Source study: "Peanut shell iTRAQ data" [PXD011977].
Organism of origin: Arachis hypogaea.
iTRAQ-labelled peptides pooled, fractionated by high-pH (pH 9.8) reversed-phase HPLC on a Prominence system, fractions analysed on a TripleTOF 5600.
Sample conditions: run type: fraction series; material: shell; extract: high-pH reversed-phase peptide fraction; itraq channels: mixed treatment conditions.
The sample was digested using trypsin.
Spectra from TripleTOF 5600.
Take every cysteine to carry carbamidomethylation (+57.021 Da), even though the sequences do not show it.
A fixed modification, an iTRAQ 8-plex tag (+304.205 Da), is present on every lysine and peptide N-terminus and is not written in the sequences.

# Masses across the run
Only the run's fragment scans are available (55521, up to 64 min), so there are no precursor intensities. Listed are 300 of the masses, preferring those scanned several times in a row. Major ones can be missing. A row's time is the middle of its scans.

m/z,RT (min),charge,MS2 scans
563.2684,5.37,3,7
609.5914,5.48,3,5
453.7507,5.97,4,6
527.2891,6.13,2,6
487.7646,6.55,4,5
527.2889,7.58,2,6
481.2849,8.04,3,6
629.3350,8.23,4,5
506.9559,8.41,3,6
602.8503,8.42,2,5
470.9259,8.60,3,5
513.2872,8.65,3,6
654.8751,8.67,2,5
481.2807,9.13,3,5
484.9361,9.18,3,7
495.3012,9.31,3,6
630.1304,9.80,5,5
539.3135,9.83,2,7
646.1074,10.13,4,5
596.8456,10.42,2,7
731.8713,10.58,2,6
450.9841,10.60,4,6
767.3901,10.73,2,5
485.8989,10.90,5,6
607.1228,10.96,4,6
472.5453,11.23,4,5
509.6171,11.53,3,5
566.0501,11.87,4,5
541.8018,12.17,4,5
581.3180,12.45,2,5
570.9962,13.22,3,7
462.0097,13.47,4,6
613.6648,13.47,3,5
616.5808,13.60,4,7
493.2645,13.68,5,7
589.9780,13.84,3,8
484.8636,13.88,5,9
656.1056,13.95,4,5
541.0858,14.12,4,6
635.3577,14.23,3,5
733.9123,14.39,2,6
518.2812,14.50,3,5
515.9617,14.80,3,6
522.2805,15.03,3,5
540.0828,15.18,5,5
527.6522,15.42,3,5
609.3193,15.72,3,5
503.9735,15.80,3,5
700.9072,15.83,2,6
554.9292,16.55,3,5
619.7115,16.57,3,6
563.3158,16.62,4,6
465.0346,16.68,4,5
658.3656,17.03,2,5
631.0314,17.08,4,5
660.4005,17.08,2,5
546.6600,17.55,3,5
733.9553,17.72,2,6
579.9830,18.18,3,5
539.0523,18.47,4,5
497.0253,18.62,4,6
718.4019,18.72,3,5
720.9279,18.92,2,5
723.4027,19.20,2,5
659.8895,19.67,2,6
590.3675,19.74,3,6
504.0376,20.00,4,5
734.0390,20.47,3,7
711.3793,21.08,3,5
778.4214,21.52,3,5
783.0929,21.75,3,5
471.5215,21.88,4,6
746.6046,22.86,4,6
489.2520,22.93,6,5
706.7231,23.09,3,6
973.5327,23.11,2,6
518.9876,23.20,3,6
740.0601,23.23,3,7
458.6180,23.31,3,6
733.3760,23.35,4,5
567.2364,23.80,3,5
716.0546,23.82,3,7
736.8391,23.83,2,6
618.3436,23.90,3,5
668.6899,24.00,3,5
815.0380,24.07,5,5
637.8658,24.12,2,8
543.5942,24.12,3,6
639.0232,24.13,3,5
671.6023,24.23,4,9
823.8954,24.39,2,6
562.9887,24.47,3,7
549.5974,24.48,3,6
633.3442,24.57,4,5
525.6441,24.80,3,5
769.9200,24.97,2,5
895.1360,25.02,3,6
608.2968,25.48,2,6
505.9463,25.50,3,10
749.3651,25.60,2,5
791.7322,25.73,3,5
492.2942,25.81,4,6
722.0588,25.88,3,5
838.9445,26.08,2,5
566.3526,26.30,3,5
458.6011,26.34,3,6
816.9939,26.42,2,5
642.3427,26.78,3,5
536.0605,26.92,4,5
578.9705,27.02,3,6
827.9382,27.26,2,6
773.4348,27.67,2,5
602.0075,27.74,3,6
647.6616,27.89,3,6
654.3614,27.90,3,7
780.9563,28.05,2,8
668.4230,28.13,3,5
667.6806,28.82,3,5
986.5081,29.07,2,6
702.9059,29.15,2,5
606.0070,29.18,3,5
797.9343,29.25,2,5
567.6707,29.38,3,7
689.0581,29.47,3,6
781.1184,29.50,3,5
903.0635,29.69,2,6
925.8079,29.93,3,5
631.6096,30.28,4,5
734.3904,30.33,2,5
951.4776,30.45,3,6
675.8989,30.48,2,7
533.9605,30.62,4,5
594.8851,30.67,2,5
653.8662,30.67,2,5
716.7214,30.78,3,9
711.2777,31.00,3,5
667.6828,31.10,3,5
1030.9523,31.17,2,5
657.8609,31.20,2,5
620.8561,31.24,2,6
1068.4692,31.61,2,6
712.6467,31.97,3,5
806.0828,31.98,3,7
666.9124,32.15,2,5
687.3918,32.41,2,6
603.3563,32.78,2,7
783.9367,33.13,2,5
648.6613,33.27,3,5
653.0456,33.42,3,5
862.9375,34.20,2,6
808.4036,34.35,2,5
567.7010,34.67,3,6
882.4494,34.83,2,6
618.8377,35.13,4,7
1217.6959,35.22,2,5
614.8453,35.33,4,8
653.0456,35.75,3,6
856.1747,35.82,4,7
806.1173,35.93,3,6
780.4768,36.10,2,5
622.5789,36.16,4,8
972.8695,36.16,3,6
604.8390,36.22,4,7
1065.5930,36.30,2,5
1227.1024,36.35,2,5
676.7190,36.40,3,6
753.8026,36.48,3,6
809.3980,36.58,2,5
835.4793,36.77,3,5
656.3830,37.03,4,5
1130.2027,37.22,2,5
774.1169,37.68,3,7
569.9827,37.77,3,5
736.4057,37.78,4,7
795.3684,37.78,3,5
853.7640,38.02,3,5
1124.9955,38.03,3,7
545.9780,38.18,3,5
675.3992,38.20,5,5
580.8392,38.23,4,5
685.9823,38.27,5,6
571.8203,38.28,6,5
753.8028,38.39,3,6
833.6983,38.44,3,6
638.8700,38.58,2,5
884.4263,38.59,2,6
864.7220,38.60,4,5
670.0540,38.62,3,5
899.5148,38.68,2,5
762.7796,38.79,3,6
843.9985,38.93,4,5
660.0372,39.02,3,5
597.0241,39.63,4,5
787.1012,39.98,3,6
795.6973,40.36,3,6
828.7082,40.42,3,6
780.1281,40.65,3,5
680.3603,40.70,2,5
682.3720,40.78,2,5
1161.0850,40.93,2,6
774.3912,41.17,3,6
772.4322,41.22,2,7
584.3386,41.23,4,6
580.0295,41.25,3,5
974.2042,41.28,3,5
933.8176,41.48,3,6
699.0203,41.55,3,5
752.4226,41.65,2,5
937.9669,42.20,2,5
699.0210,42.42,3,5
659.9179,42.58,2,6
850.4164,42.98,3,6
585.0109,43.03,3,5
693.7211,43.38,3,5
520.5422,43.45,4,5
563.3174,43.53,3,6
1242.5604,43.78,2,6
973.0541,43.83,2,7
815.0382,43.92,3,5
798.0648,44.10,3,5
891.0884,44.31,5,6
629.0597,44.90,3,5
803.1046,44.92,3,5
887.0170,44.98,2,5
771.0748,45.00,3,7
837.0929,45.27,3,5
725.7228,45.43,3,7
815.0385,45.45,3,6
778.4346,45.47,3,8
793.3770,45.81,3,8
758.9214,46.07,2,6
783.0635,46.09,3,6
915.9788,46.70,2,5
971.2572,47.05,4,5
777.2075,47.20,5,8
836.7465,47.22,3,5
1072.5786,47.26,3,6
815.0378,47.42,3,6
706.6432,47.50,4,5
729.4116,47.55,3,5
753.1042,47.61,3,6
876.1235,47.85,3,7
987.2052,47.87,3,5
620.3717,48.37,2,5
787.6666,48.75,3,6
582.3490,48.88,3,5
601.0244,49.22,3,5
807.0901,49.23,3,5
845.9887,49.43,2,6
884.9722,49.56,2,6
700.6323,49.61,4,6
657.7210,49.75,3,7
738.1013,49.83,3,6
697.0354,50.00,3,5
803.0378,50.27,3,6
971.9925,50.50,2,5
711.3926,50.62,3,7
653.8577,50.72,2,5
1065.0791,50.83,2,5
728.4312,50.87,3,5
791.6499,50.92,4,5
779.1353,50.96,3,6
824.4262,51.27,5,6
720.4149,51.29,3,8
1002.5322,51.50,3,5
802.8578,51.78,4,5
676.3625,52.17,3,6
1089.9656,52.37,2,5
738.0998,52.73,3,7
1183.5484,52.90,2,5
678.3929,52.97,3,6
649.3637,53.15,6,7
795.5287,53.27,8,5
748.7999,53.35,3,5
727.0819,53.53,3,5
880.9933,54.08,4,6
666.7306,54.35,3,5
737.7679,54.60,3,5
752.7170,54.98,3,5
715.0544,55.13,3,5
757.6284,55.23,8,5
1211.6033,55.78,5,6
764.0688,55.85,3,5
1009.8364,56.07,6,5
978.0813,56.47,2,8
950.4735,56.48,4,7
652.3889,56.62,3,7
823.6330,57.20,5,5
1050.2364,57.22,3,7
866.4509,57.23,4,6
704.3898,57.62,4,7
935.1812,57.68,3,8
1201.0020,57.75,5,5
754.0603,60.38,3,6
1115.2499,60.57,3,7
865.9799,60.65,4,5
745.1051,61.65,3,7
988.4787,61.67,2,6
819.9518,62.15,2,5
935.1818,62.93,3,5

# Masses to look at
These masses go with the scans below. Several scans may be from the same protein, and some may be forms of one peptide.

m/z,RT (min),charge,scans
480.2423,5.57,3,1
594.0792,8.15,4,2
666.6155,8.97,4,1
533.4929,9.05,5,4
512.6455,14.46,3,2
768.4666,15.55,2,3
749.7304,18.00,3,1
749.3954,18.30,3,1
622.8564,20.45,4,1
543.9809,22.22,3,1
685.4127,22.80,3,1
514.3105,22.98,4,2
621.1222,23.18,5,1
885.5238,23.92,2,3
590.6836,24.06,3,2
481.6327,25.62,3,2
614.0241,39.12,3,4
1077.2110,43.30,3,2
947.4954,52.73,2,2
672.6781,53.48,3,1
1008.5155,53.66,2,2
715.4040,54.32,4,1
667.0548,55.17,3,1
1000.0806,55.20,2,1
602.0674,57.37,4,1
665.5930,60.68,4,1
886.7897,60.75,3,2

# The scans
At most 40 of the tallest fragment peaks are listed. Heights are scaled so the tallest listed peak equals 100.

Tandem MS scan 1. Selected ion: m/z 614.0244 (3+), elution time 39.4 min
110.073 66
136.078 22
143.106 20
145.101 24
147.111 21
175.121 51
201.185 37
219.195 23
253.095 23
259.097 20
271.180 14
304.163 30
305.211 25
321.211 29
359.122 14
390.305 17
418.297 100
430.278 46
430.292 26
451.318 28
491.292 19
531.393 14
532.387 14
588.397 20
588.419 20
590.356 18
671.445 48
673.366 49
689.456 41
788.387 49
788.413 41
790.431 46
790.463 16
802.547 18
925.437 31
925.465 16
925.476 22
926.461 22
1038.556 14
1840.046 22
Leading candidate: LLGTILHDQDAALR
Reliability: 99%
Fragment ions: b1 418.297, H immonium 110.073, y1 175.121, y7 788.387, y6 673.366, b4-H2O 671.445, y4 430.278, b4 689.456, y8 925.437, intact tag 305.211, int(HD) 253.095, b3 588.397, b5 802.547, a1 390.305, y2-NH3 271.180, int(DQD) 359.122

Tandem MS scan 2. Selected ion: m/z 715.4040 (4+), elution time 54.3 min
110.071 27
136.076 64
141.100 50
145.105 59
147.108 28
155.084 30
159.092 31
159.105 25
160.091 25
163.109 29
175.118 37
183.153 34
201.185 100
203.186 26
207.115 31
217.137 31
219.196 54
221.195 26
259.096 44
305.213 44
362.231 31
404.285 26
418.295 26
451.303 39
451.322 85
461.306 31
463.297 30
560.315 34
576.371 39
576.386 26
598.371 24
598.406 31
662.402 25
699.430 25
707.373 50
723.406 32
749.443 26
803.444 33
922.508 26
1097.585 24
Leading candidate: QLDKPFLM[+15.9949]PIEDVFSIQGR via the M+1 peak
Reliability: 50%
Also possible: anything else, probability 50%
Fragment ions: y6 707.373, intact tag 305.213, y1 175.118, y5 560.315

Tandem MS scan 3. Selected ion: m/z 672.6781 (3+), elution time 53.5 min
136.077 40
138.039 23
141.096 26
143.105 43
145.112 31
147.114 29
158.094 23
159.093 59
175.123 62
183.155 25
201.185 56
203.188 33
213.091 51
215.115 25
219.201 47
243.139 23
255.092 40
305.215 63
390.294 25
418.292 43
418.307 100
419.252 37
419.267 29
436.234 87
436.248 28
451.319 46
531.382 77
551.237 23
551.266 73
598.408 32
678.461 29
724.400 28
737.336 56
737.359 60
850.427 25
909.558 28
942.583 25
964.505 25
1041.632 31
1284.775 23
Leading candidate: ILFGSDDNLWDGFGR
Reliability: 99%
Fragment ions: y4 436.234, b2 531.382, y5 551.266, intact tag 305.215, y1 175.123, W immonium 159.093, y6 737.336, b1 418.292, b3 678.461, y2-NH3 215.115, y7 850.427, y1-NH3 158.094

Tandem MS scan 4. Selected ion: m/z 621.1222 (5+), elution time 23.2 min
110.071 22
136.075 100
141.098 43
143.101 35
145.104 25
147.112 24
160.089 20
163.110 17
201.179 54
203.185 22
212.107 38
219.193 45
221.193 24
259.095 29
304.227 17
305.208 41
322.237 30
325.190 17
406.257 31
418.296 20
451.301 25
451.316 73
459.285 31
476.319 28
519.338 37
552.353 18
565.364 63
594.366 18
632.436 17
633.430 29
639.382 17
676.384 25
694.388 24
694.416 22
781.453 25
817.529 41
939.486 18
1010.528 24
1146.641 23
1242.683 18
Leading candidate: unknown

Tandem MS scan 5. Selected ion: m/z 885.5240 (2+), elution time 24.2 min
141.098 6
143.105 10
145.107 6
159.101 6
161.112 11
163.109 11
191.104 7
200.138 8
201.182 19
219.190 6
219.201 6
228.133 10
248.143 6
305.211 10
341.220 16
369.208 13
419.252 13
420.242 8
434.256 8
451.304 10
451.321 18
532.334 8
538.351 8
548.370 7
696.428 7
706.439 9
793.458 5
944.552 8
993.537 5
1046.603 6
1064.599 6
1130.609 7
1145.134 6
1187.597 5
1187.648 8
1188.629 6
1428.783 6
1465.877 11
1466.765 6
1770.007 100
Leading candidate: NIFNLSAPGTK
Reliability: 99%
Fragment ions: y1 451.321, b1 419.252, intact tag 305.211, y4 706.439, b2 532.334, b7 1064.599, b7-H2O 1046.603, b4 793.458

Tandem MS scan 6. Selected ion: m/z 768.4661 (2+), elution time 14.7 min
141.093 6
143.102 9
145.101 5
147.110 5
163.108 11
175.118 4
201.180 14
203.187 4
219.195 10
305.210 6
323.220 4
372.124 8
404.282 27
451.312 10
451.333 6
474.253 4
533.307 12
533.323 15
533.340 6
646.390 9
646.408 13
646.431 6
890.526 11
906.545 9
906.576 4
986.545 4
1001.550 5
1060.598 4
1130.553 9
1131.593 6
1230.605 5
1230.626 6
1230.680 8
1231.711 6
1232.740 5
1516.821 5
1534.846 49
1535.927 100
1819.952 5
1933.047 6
Leading candidate: VELPENVK
Reliability: 99%
Fragment ions: prec 1535.927, b1 404.282, b2 533.323, b3 646.408, y5 890.526, b6 986.545

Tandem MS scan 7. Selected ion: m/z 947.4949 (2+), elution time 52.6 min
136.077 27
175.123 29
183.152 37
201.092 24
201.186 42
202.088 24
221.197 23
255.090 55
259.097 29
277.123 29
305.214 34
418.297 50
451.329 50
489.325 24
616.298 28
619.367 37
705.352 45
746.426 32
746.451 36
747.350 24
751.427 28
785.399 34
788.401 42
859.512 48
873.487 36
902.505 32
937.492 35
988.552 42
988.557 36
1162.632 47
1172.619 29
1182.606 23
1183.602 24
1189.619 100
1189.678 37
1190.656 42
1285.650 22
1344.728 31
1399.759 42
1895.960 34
Leading candidate: LAEQLQ[+0.9840]SNPIFEEA
Reliability: 95%
Fragment ions: b8 1189.619, b1 418.297, b5 859.512, y6 705.352, b10 1399.759, b6 988.557, b4 746.426, b8-NH3 1172.619, b2 489.325

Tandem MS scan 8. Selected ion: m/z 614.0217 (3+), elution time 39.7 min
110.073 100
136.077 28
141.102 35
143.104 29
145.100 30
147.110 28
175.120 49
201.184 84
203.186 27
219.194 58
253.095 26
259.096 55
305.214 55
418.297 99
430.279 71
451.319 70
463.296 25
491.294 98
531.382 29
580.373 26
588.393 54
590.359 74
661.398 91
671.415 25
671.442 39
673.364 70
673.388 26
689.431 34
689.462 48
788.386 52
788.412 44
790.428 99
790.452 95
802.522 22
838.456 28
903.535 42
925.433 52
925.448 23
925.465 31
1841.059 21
The same precursor as scan 1 and at about the same time. The peaks in common include scan 1's b1, b3, b4, y1, y4, y6, y7 and y8.
Leading candidate: LLGTILHDQDAALR
Reliability: 99%
Fragment ions: H immonium 110.073, b1 418.297, y4 430.279, y6 673.364, intact tag 305.214, b3 588.393, y7 788.386, y1 175.120, b4 689.462, b4-H2O 671.442, b2 531.382, y8 925.448, b5 802.522

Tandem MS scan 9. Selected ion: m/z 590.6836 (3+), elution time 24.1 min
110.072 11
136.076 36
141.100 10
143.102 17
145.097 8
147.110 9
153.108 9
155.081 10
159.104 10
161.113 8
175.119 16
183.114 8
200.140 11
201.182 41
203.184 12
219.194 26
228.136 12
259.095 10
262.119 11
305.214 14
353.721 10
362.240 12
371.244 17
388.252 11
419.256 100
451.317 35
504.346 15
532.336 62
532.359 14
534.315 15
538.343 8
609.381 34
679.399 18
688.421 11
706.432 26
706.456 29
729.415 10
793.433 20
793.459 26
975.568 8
The same neutral mass as scan 5, at another charge and at about the same time. Recurring here: that scan's b1, b2, b4, y1 and y4.
Leading candidate: NIFNLSAPGTK
Reliability: 99%
Fragment ions: b1 419.256, b2 532.336, y1 451.317, y3 609.381, y4 706.432, b4 793.459, b3 679.399, a2 504.346, y4-H2O 688.421, int(FN) 262.119, int(PG) 155.081, y4²⁺ 353.721, b6-H2O 975.568

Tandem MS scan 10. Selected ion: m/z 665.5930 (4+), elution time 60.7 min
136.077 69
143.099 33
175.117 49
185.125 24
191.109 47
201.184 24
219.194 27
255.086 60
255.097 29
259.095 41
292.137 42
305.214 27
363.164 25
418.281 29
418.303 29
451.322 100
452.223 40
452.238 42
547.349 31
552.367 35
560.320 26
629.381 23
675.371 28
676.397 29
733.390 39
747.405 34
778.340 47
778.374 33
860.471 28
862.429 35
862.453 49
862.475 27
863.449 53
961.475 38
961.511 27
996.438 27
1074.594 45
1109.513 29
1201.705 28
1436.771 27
Leading candidate: LEEGEVLYQALLSMNPDNYR via the M+1 peak
Reliability: 98%
Fragment ions: Y immonium 136.077, b5 M+1 863.449, b5 862.453, y1 175.117, y6 778.340, b7 1074.594, y3 452.223, b4 733.390, b2 547.349, b1 418.303, y9 1109.513, intact tag 305.214, b10 1436.771, b6 961.511, y8 996.438

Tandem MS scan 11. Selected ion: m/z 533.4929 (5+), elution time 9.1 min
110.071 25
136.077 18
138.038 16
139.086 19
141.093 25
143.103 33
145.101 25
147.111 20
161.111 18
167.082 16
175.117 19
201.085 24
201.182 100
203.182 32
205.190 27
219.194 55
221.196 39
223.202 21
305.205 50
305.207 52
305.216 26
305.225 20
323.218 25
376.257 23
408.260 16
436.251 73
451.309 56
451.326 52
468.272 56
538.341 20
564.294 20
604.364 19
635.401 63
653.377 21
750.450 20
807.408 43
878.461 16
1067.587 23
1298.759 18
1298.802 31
Leading candidate: MQGGEAEASTVGSSKPSK
Reliability: 90%
Fragment ions: b1 436.251, y3 635.401, y1 451.326, b5 807.408, y7 1298.802, intact tag 305.216, y2 538.341, a1 408.260

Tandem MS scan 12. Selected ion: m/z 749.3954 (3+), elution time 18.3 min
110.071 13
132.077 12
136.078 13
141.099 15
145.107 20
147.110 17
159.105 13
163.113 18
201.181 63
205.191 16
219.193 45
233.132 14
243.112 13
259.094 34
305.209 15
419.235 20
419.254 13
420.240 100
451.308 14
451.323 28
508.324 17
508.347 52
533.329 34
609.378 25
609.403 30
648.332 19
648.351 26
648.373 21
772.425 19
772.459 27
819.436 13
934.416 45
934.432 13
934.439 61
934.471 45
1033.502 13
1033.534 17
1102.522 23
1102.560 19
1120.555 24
Leading candidate: DINGNDVSLNQYTGK
Reliability: 90%
Fragment ions: b1 420.240, y2 508.347, b2 533.329, y1 451.323, y4 772.459, y9-H2O²⁺ 648.373, Y immonium 136.078

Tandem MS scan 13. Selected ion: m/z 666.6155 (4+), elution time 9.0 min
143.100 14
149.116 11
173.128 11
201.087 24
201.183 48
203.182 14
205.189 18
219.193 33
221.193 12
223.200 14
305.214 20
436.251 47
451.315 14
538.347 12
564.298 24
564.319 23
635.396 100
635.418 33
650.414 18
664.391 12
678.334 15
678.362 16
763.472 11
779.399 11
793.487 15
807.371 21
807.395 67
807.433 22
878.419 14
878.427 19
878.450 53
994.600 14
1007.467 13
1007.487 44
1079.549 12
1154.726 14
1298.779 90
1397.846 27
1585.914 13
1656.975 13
Same neutral mass as scan 11, in a different charge state and at about the same time. Shared peaks include scan 11's b1, b5, y1, y2, y3 and y7.
Leading candidate: MQGGEAEASTVGSSKPSK
Reliability: 99%
Fragment ions: y3 635.396, y7 1298.779, b5 807.395, b1 436.251, b7 1007.487, y8 1397.846, int(EA) 201.087, b2 564.319, intact tag 305.214, b6 878.427, b4 678.362, y5 1154.726, y1 451.315, y11 1656.975, y10 1585.914, y2 538.347, int(GSSK) 664.391, a5 779.399

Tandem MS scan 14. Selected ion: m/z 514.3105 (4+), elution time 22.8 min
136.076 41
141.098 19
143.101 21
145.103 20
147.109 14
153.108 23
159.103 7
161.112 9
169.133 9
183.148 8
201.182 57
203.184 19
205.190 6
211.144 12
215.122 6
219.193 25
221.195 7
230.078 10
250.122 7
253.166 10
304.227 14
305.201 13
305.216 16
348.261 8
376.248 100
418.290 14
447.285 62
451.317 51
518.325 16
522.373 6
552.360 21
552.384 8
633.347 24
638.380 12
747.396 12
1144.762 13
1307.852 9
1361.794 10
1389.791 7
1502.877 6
Leading candidate: AAADNYIRPLLTK
Reliability: 99%
Fragment ions: b1 376.248, b2 447.285, y1 451.317, Y immonium 136.076, b4 633.347, y2 552.360, b3 518.325, y7 1144.762, b5 747.396, int(PL) 211.144, int(DN) 230.078, y8 1307.852, int(PL-CO) 183.148, a1 348.261, b10 1389.791, b11 1502.877

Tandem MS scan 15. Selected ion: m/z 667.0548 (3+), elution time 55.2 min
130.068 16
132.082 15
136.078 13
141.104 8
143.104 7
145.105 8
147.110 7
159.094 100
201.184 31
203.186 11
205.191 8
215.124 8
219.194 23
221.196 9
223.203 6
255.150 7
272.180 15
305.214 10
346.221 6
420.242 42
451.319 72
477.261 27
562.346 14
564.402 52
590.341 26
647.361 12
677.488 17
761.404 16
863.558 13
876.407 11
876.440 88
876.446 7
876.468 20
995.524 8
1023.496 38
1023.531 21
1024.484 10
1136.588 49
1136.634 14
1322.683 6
Leading candidate: DGLGNDFLWLLK
Reliability: 99%
Fragment ions: W immonium 159.094, b6 876.440, y1 451.319, y2 564.402, b8 1136.588, b1 420.242, b7 1023.496, b2 477.261, b3 590.341, y3 677.488, b5 761.404, a3 562.346, y4 863.558, b4 647.361, intact tag 305.214, b9 1322.683

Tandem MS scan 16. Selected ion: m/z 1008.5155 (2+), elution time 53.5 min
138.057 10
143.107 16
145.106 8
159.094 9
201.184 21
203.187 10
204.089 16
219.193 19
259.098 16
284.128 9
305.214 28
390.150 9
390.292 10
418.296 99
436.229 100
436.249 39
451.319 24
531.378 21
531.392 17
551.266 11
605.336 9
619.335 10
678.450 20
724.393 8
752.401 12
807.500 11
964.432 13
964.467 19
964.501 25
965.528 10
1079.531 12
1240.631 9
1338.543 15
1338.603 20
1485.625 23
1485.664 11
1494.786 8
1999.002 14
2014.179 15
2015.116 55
Same neutral mass as scan 3, in a different charge state and at about the same time. Recurring here: that scan's b1, b2, b3, y4 and y5.
Leading candidate: ILFGSDDNLWDGFGR
Reliability: 90%
Fragment ions: y4 436.229, b1 418.296, intact tag 305.214, y13 1485.625, b2 531.378, b3 678.450, y8 964.467, y5 551.266, W immonium 159.094

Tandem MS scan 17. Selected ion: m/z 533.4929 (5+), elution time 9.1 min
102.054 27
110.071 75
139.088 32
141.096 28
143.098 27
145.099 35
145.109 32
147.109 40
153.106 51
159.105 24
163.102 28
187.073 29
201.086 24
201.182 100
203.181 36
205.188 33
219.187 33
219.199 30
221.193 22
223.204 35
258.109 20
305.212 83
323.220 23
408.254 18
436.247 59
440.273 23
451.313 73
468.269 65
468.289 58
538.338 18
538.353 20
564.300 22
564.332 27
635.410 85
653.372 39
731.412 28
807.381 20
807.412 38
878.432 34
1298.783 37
Same precursor as scan 11 and at about the same time. Shared peaks include scan 11's b1, b5, y2, y3 and y7.
Leading candidate: MQGGEAEASTVGSSKPSK
Reliability: 90%
Fragment ions: y3 635.410, intact tag 305.212, y1 451.313, b1 436.247, b5 807.412, y7 1298.783, b6 878.432, E immonium 102.054, y2 538.353, int(GEA) 258.109, a1 408.254

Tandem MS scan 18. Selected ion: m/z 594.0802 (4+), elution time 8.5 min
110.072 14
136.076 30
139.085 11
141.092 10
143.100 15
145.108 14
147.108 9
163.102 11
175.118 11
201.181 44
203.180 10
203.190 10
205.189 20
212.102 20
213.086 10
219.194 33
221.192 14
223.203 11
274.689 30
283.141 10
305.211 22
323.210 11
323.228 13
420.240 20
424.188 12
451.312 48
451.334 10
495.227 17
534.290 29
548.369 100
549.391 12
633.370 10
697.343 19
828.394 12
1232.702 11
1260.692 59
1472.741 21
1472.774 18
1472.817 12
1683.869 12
Leading candidate: N[+0.9840]NYMKPDPNAAPK
Reliability: 98%
Fragment ions: y2 548.369, b5 1260.692, y1 451.312, y2²⁺ 274.689, Y immonium 136.076, b2 534.290, intact tag 305.211, b1 420.240, int(PN) 212.102, b3 697.343, b7 1472.774, b4 828.394, b9 1683.869, a5 1232.702, int(PNA) 283.141, int(PD) 213.086

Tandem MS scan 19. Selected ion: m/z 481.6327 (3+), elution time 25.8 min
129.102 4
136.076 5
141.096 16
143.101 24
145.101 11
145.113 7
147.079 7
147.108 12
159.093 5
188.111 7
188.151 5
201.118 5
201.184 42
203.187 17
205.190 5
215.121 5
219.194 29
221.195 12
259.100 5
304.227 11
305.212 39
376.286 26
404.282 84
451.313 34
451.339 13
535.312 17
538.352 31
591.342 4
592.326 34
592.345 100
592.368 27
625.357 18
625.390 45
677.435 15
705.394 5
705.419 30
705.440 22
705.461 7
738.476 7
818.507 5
Leading candidate: VMGIISSK
Reliability: 99%
Fragment ions: b3 592.345, b1 404.282, y3 625.390, intact tag 305.212, y1 451.313, y2 538.352, b4 705.419, a1 376.286, b2 535.312, a4 677.435, y4 738.476, b5 818.507

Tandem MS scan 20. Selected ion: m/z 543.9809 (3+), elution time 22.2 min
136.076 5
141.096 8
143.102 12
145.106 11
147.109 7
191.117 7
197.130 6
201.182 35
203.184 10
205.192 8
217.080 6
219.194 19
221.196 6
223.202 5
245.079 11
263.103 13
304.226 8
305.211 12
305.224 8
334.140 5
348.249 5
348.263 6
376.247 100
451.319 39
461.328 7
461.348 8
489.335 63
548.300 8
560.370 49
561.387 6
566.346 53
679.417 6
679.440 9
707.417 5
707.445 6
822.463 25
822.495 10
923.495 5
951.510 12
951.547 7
Leading candidate: AIAFDEIDK
Reliability: 99%
Fragment ions: b1 376.247, b2 489.335, y2 566.346, b3 560.370, y1 451.319, b5 822.463, int(FD) 263.103, intact tag 305.211, b6 951.510, int(DE) 245.079, y3 679.440, a2 461.348, int(DE-CO) 217.080, b4 707.445, y5 923.495, int(AFD) 334.140, a1 348.249

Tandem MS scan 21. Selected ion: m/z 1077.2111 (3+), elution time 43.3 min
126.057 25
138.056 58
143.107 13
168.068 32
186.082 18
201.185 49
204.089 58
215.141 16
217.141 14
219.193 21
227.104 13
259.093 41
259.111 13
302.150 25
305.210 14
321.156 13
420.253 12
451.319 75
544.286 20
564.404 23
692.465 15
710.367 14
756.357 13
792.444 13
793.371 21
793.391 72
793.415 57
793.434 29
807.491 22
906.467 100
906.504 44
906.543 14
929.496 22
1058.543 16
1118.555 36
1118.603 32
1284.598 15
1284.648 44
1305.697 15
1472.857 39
Leading candidate: GTNTDIPDPFGLEIGNPEEGYEEK
Reliability: 90%
Fragment ions: b6 906.467, y1 451.319, b5 793.391, y8 1284.648, b8 1118.555, int(PFG) 302.150, y5 929.496, y6 1058.543

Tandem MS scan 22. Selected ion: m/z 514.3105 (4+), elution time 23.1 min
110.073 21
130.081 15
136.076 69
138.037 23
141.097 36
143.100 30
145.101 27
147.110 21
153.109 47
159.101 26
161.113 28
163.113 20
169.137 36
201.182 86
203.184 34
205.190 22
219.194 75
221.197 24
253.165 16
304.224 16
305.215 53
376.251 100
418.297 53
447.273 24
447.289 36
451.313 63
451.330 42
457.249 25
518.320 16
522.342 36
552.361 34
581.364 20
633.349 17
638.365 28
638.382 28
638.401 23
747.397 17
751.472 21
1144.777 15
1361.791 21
The same precursor as scan 14 and at about the same time. The peaks in common include scan 14's b1, b2, b3, b4, b5, y1, y2 and y7.
Leading candidate: AAADNYIRPLLTK
Reliability: 99%
Fragment ions: b1 376.251, Y immonium 136.076, y1 451.313, intact tag 305.215, b2 447.289, y2 552.361, b4 633.349, b5 747.397, b3 518.320, y7 1144.777

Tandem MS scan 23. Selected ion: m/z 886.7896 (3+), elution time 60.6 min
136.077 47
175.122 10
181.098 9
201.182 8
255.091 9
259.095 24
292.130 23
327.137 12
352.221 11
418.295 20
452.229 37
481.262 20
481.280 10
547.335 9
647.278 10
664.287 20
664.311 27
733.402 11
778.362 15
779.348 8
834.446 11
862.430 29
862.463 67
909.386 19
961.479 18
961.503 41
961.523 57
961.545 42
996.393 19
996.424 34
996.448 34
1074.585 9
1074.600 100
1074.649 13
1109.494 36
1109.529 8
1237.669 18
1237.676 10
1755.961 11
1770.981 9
Leading candidate: LEEGEVLYQALLSMNPDNYR
Reliability: 99%
Fragment ions: b7 1074.600, b6 961.523, Y immonium 136.077, y3 452.229, y9 1109.494, y8 996.424, b5 862.430, y5 664.311, int(EE) 259.095, int(YQ) 292.130, b1 418.295, y7 909.386, b8 1237.669, y6 778.362, b4 733.402, y1 175.122, y5-NH3 647.278, b2 547.335

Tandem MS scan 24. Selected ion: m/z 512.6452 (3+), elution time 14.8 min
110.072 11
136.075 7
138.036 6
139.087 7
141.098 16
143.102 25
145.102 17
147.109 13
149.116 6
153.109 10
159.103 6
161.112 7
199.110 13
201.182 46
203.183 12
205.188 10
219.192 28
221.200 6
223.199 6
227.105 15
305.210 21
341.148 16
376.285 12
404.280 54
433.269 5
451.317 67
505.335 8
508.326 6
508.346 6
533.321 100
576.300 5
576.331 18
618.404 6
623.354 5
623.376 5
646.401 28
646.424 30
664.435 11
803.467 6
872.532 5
Same neutral mass as scan 6, at another charge and at about the same time. Recurring here: scan 6's b1, b2 and b3.
Leading candidate: VELPENVK
Reliability: 99%
Fragment ions: b2 533.321, y1 451.317, b1 404.280, b3 646.401, intact tag 305.210, a1 376.285, a3 618.404

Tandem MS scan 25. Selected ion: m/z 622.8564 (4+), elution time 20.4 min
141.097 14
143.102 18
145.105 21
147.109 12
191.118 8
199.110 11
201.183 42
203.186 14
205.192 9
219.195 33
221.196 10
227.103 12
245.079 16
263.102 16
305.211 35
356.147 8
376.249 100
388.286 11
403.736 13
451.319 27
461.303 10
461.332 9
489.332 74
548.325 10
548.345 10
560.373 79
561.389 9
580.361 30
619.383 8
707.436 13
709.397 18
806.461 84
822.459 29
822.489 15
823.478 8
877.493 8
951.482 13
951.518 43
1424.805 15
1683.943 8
Against scan 20, this peptide measures about 858.48 Da heavier. The peaks in common include scan 20's b1, b2, b3, b4, b5, b6 and y1. Shifted by that mass: scan 20's y2 to 1424.805 (y7 here).
Leading candidate: AIAFDEIDKAPEEK
Reliability: 99%
Fragment ions: b1 376.249, y4 806.461, b3 560.373, b2 489.332, b6 951.518, intact tag 305.211, y2 580.361, b5 822.459, y1 451.319, y3 709.397, int(FD) 263.102, y7 1424.805, y4²⁺ 403.736, b4 707.436, int(PE) 227.103, a2 461.332, int(PEE) 356.147, y5 877.493

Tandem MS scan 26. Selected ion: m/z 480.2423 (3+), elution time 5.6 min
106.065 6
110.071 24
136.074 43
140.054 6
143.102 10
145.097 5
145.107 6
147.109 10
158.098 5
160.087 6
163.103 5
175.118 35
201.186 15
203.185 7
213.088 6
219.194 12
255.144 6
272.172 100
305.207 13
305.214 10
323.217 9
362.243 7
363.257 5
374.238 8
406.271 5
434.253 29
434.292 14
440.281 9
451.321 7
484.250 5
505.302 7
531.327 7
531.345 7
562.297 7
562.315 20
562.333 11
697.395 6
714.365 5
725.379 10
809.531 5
Leading candidate: EAGYTEPDPR
Reliability: 99%
Fragment ions: y2 272.172, Y immonium 136.074, y1 175.118, b1 434.253, b3 562.315, intact tag 305.214, b4 725.379, b2 505.302, y2-NH3 255.144, int(PD) 213.088, y4 484.250

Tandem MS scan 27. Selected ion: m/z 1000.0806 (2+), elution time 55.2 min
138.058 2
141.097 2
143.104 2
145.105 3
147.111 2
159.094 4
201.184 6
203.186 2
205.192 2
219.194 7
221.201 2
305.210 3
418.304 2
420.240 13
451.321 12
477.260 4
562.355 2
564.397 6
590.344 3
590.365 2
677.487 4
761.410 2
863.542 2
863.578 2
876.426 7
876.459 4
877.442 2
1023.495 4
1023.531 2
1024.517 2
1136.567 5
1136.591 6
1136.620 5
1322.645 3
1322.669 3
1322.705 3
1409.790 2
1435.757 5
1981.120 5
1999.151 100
Same neutral mass as scan 15, in a different charge state and at about the same time. Recurring here: that scan's b6, b7, b8, b9, y1, y2, y3 and y4.
Leading candidate: DGLGNDFLWLLK
Reliability: 99%
Fragment ions: prec 1999.151, b1 420.240, y1 451.321, b6 876.426, b8 1136.591, y2 564.397, b10 1435.757, b7 1023.495, y3 677.487, b2 477.260, W immonium 159.094, b3 590.344, b9 1322.669, intact tag 305.210, y4 863.578, y9 1409.790, y6²⁺ 562.355, b5 761.410

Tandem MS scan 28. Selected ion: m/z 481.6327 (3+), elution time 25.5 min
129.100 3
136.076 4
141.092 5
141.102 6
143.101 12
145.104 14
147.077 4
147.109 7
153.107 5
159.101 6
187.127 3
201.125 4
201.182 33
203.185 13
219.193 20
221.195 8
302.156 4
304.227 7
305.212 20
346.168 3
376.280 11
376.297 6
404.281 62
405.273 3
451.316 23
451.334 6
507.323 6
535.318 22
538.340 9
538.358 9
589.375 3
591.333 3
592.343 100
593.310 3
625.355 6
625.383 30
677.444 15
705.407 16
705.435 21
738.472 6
The same precursor as scan 19 and at about the same time. Recurring here: that scan's b1, b2, b3, b4, y1, y2, y3 and y4.
Leading candidate: VMGIISSK
Reliability: 99%
Fragment ions: b3 592.343, b1 404.281, y3 625.383, y1 451.316, b2 535.318, b4 705.435, intact tag 305.212, a1 376.280, y2 538.358, y4 738.472, a2 507.323, int(IS) 201.125

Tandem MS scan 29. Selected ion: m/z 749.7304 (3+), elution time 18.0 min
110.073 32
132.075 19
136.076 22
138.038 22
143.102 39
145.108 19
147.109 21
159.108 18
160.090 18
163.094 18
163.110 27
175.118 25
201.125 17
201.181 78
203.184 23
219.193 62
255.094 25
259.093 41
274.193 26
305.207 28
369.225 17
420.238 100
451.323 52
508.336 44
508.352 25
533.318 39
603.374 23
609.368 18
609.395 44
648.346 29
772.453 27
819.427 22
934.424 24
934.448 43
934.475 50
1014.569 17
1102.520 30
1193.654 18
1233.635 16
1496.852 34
Against scan 12, this peptide measures about 1.01 Da heavier. Recurring here: scan 12's b1, b2, y1, y2 and y4.
Leading candidate: DIN[+0.9840]GNDVSLNQYTGK
Reliability: 95%
Fragment ions: b1 420.238, y1 451.323, y2 508.336, y3 609.395, b6 934.448, b2 533.318, b8-H2O 1102.520, b3 648.346, y4 772.453, b5 819.427, Y immonium 136.076, y6 1014.569, b9 1233.635

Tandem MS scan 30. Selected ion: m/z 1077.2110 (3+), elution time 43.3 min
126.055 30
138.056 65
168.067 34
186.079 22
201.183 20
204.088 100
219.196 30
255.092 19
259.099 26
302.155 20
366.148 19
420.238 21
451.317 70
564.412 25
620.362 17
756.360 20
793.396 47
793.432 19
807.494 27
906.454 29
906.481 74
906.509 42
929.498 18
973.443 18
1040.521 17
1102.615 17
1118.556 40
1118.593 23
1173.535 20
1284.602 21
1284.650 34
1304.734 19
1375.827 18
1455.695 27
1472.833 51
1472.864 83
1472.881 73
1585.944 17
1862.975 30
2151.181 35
The same precursor as scan 21 and at about the same time. Recurring here: scan 21's b5, b6, b8, y1 and y5.
Leading candidate: GTNTDIPDPFGLEIGNPEEGYEEK
Reliability: 90%
Fragment ions: b6 906.481, y1 451.317, b5 793.396, b8 1118.556, y10 1455.695, y8 1284.602, y5 929.498, y6-H2O 1040.521

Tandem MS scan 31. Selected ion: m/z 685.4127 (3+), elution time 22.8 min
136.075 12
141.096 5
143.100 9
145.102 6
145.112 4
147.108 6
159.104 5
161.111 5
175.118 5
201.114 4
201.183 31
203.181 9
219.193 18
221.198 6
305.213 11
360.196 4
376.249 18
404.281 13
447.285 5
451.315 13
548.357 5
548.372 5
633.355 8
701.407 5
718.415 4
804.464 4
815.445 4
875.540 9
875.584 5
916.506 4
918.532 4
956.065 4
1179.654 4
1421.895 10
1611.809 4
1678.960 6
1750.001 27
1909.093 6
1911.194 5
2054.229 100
The same neutral mass as scan 14, at another charge and at about the same time. The peaks in common include scan 14's b1, b2, b4 and y1.
Leading candidate: AAADNYIRPLLTK
Reliability: 90%
Fragment ions: prec 2054.229, b1 376.249, y1 451.315, Y immonium 136.075, intact tag 305.213, y9 1421.895, b4 633.355, y12 1678.960, b2 447.285, y5 875.584, y11²⁺ 804.464, b8 1179.654

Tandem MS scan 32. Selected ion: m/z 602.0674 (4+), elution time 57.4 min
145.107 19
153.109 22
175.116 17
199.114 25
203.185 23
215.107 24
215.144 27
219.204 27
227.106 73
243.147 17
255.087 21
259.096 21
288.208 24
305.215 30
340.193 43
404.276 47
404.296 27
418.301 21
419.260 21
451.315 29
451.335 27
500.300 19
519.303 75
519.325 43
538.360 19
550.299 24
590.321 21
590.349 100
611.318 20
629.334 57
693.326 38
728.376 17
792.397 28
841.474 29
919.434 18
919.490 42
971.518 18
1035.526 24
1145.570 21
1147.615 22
Leading candidate: VDAVDDPELLELVEM[+15.9949]ELR
Reliability: 99%
Fragment ions: b3 590.349, b2 519.303, b1 404.276, b6 919.490, y5 693.326, intact tag 305.215, y6 792.397, y2 288.208, y9 1147.615, b8 1145.570, y1 175.116

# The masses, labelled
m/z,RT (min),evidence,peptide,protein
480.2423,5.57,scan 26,EAGYTEPDPR,ACT domain-containing protein (A0A445AAT5)
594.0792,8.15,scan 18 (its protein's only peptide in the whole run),N[+0.9840]NYMKPDPNAAPK,H15 domain-containing protein (A0A445DQF1) (rests on one peptide)
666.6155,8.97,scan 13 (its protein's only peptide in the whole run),MQGGEAEASTVGSSKPSK,UBX domain-containing protein (A0A444Z952) (rests on one peptide)
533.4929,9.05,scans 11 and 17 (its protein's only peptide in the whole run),MQGGEAEASTVGSSKPSK,UBX domain-containing protein (A0A444Z952) (rests on one peptide)
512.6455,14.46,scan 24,VELPENVK,Elongation factor Tu (A0A445CKV5)
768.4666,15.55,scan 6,VELPENVK,Elongation factor Tu (A0A445CKV5)
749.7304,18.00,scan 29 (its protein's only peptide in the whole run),DIN[+0.9840]GNDVSLNQYTGK,Glutathione peroxidase (A0A444ZUB3) (rests on one peptide)
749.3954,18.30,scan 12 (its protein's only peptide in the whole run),DINGNDVSLNQYTGK,Glutathione peroxidase (A0A444ZUB3) (rests on one peptide)
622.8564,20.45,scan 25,AIAFDEIDKAPEEK,Elongation factor Tu (A0A445CKV5)
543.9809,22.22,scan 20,AIAFDEIDK,Elongation factor Tu (A0A445CKV5)
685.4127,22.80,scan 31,AAADNYIRPLLTK,N-alpha-acetyltransferase (A0A444XCT0)
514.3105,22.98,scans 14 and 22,AAADNYIRPLLTK,N-alpha-acetyltransferase (A0A444XCT0)
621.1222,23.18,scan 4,unknown,-
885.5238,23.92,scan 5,NIFNLSAPGTK,ACT domain-containing protein (A0A445AAT5)
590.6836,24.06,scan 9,NIFNLSAPGTK,ACT domain-containing protein (A0A445AAT5)
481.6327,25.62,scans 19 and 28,VMGIISSK,ACT domain-containing protein (A0A445AAT5)
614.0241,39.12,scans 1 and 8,LLGTILHDQDAALR,N-alpha-acetyltransferase (A0A444XCT0)
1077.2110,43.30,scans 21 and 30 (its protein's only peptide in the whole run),GTNTDIPDPFGLEIGNPEEGYEEK,Stress up-regulated Nod 19 protein (A0A444ZTE4) (rests on one peptide)
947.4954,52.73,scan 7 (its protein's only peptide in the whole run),LAEQLQ[+0.9840]SNPIFEEA,EF-hand domain-containing protein (A0A445CP21) (rests on one peptide)
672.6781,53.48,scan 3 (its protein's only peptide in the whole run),ILFGSDDNLWDGFGR,Uncharacterized protein (A0A445EJI4) (rests on one peptide)
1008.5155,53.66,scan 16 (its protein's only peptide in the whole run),ILFGSDDNLWDGFGR,Uncharacterized protein (A0A445EJI4) (rests on one peptide)
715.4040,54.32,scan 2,QLDKPFLM[+15.9949]PIEDVFSIQGR via the M+1 peak (only a guess),"Elongation factor Tu (A0A445CKV5), if the peptide is right"
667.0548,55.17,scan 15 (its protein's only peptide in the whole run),DGLGNDFLWLLK,Cyclase family protein (A0A445BEY7) (rests on one peptide)
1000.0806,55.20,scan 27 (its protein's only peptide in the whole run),DGLGNDFLWLLK,Cyclase family protein (A0A445BEY7) (rests on one peptide)
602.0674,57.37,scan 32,VDAVDDPELLELVEM[+15.9949]ELR,Elongation factor Tu (A0A445CKV5)
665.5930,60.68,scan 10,LEEGEVLYQALLSMNPDNYR via the M+1 peak,N-alpha-acetyltransferase (A0A444XCT0)
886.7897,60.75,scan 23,LEEGEVLYQALLSMNPDNYR,N-alpha-acetyltransferase (A0A444XCT0)

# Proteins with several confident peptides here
- Scans 1, 8, 10, 14, 22, 23 and 31: 3 peptides of N-alpha-acetyltransferase (Ahy_B09g094773, A0A444XCT0). These scans cover residues 239-258, 316-328 and 822-835 of its 901 residues.
- Scans 5, 9, 19, 26 and 28: 3 peptides of ACT domain-containing protein (Ahy_B03g068763, A0A445AAT5). These scans cover residues 385-395, 609-616 and 772-781 of its 932 residues.
- Scans 6, 20, 24, 25 and 32: 4 peptides of Elongation factor Tu (Ahy_A06g026563, A0A445CKV5). These scans cover residues 100-113, 194-211 and 402-409 of its 454 residues. Scan 2 may belong here too.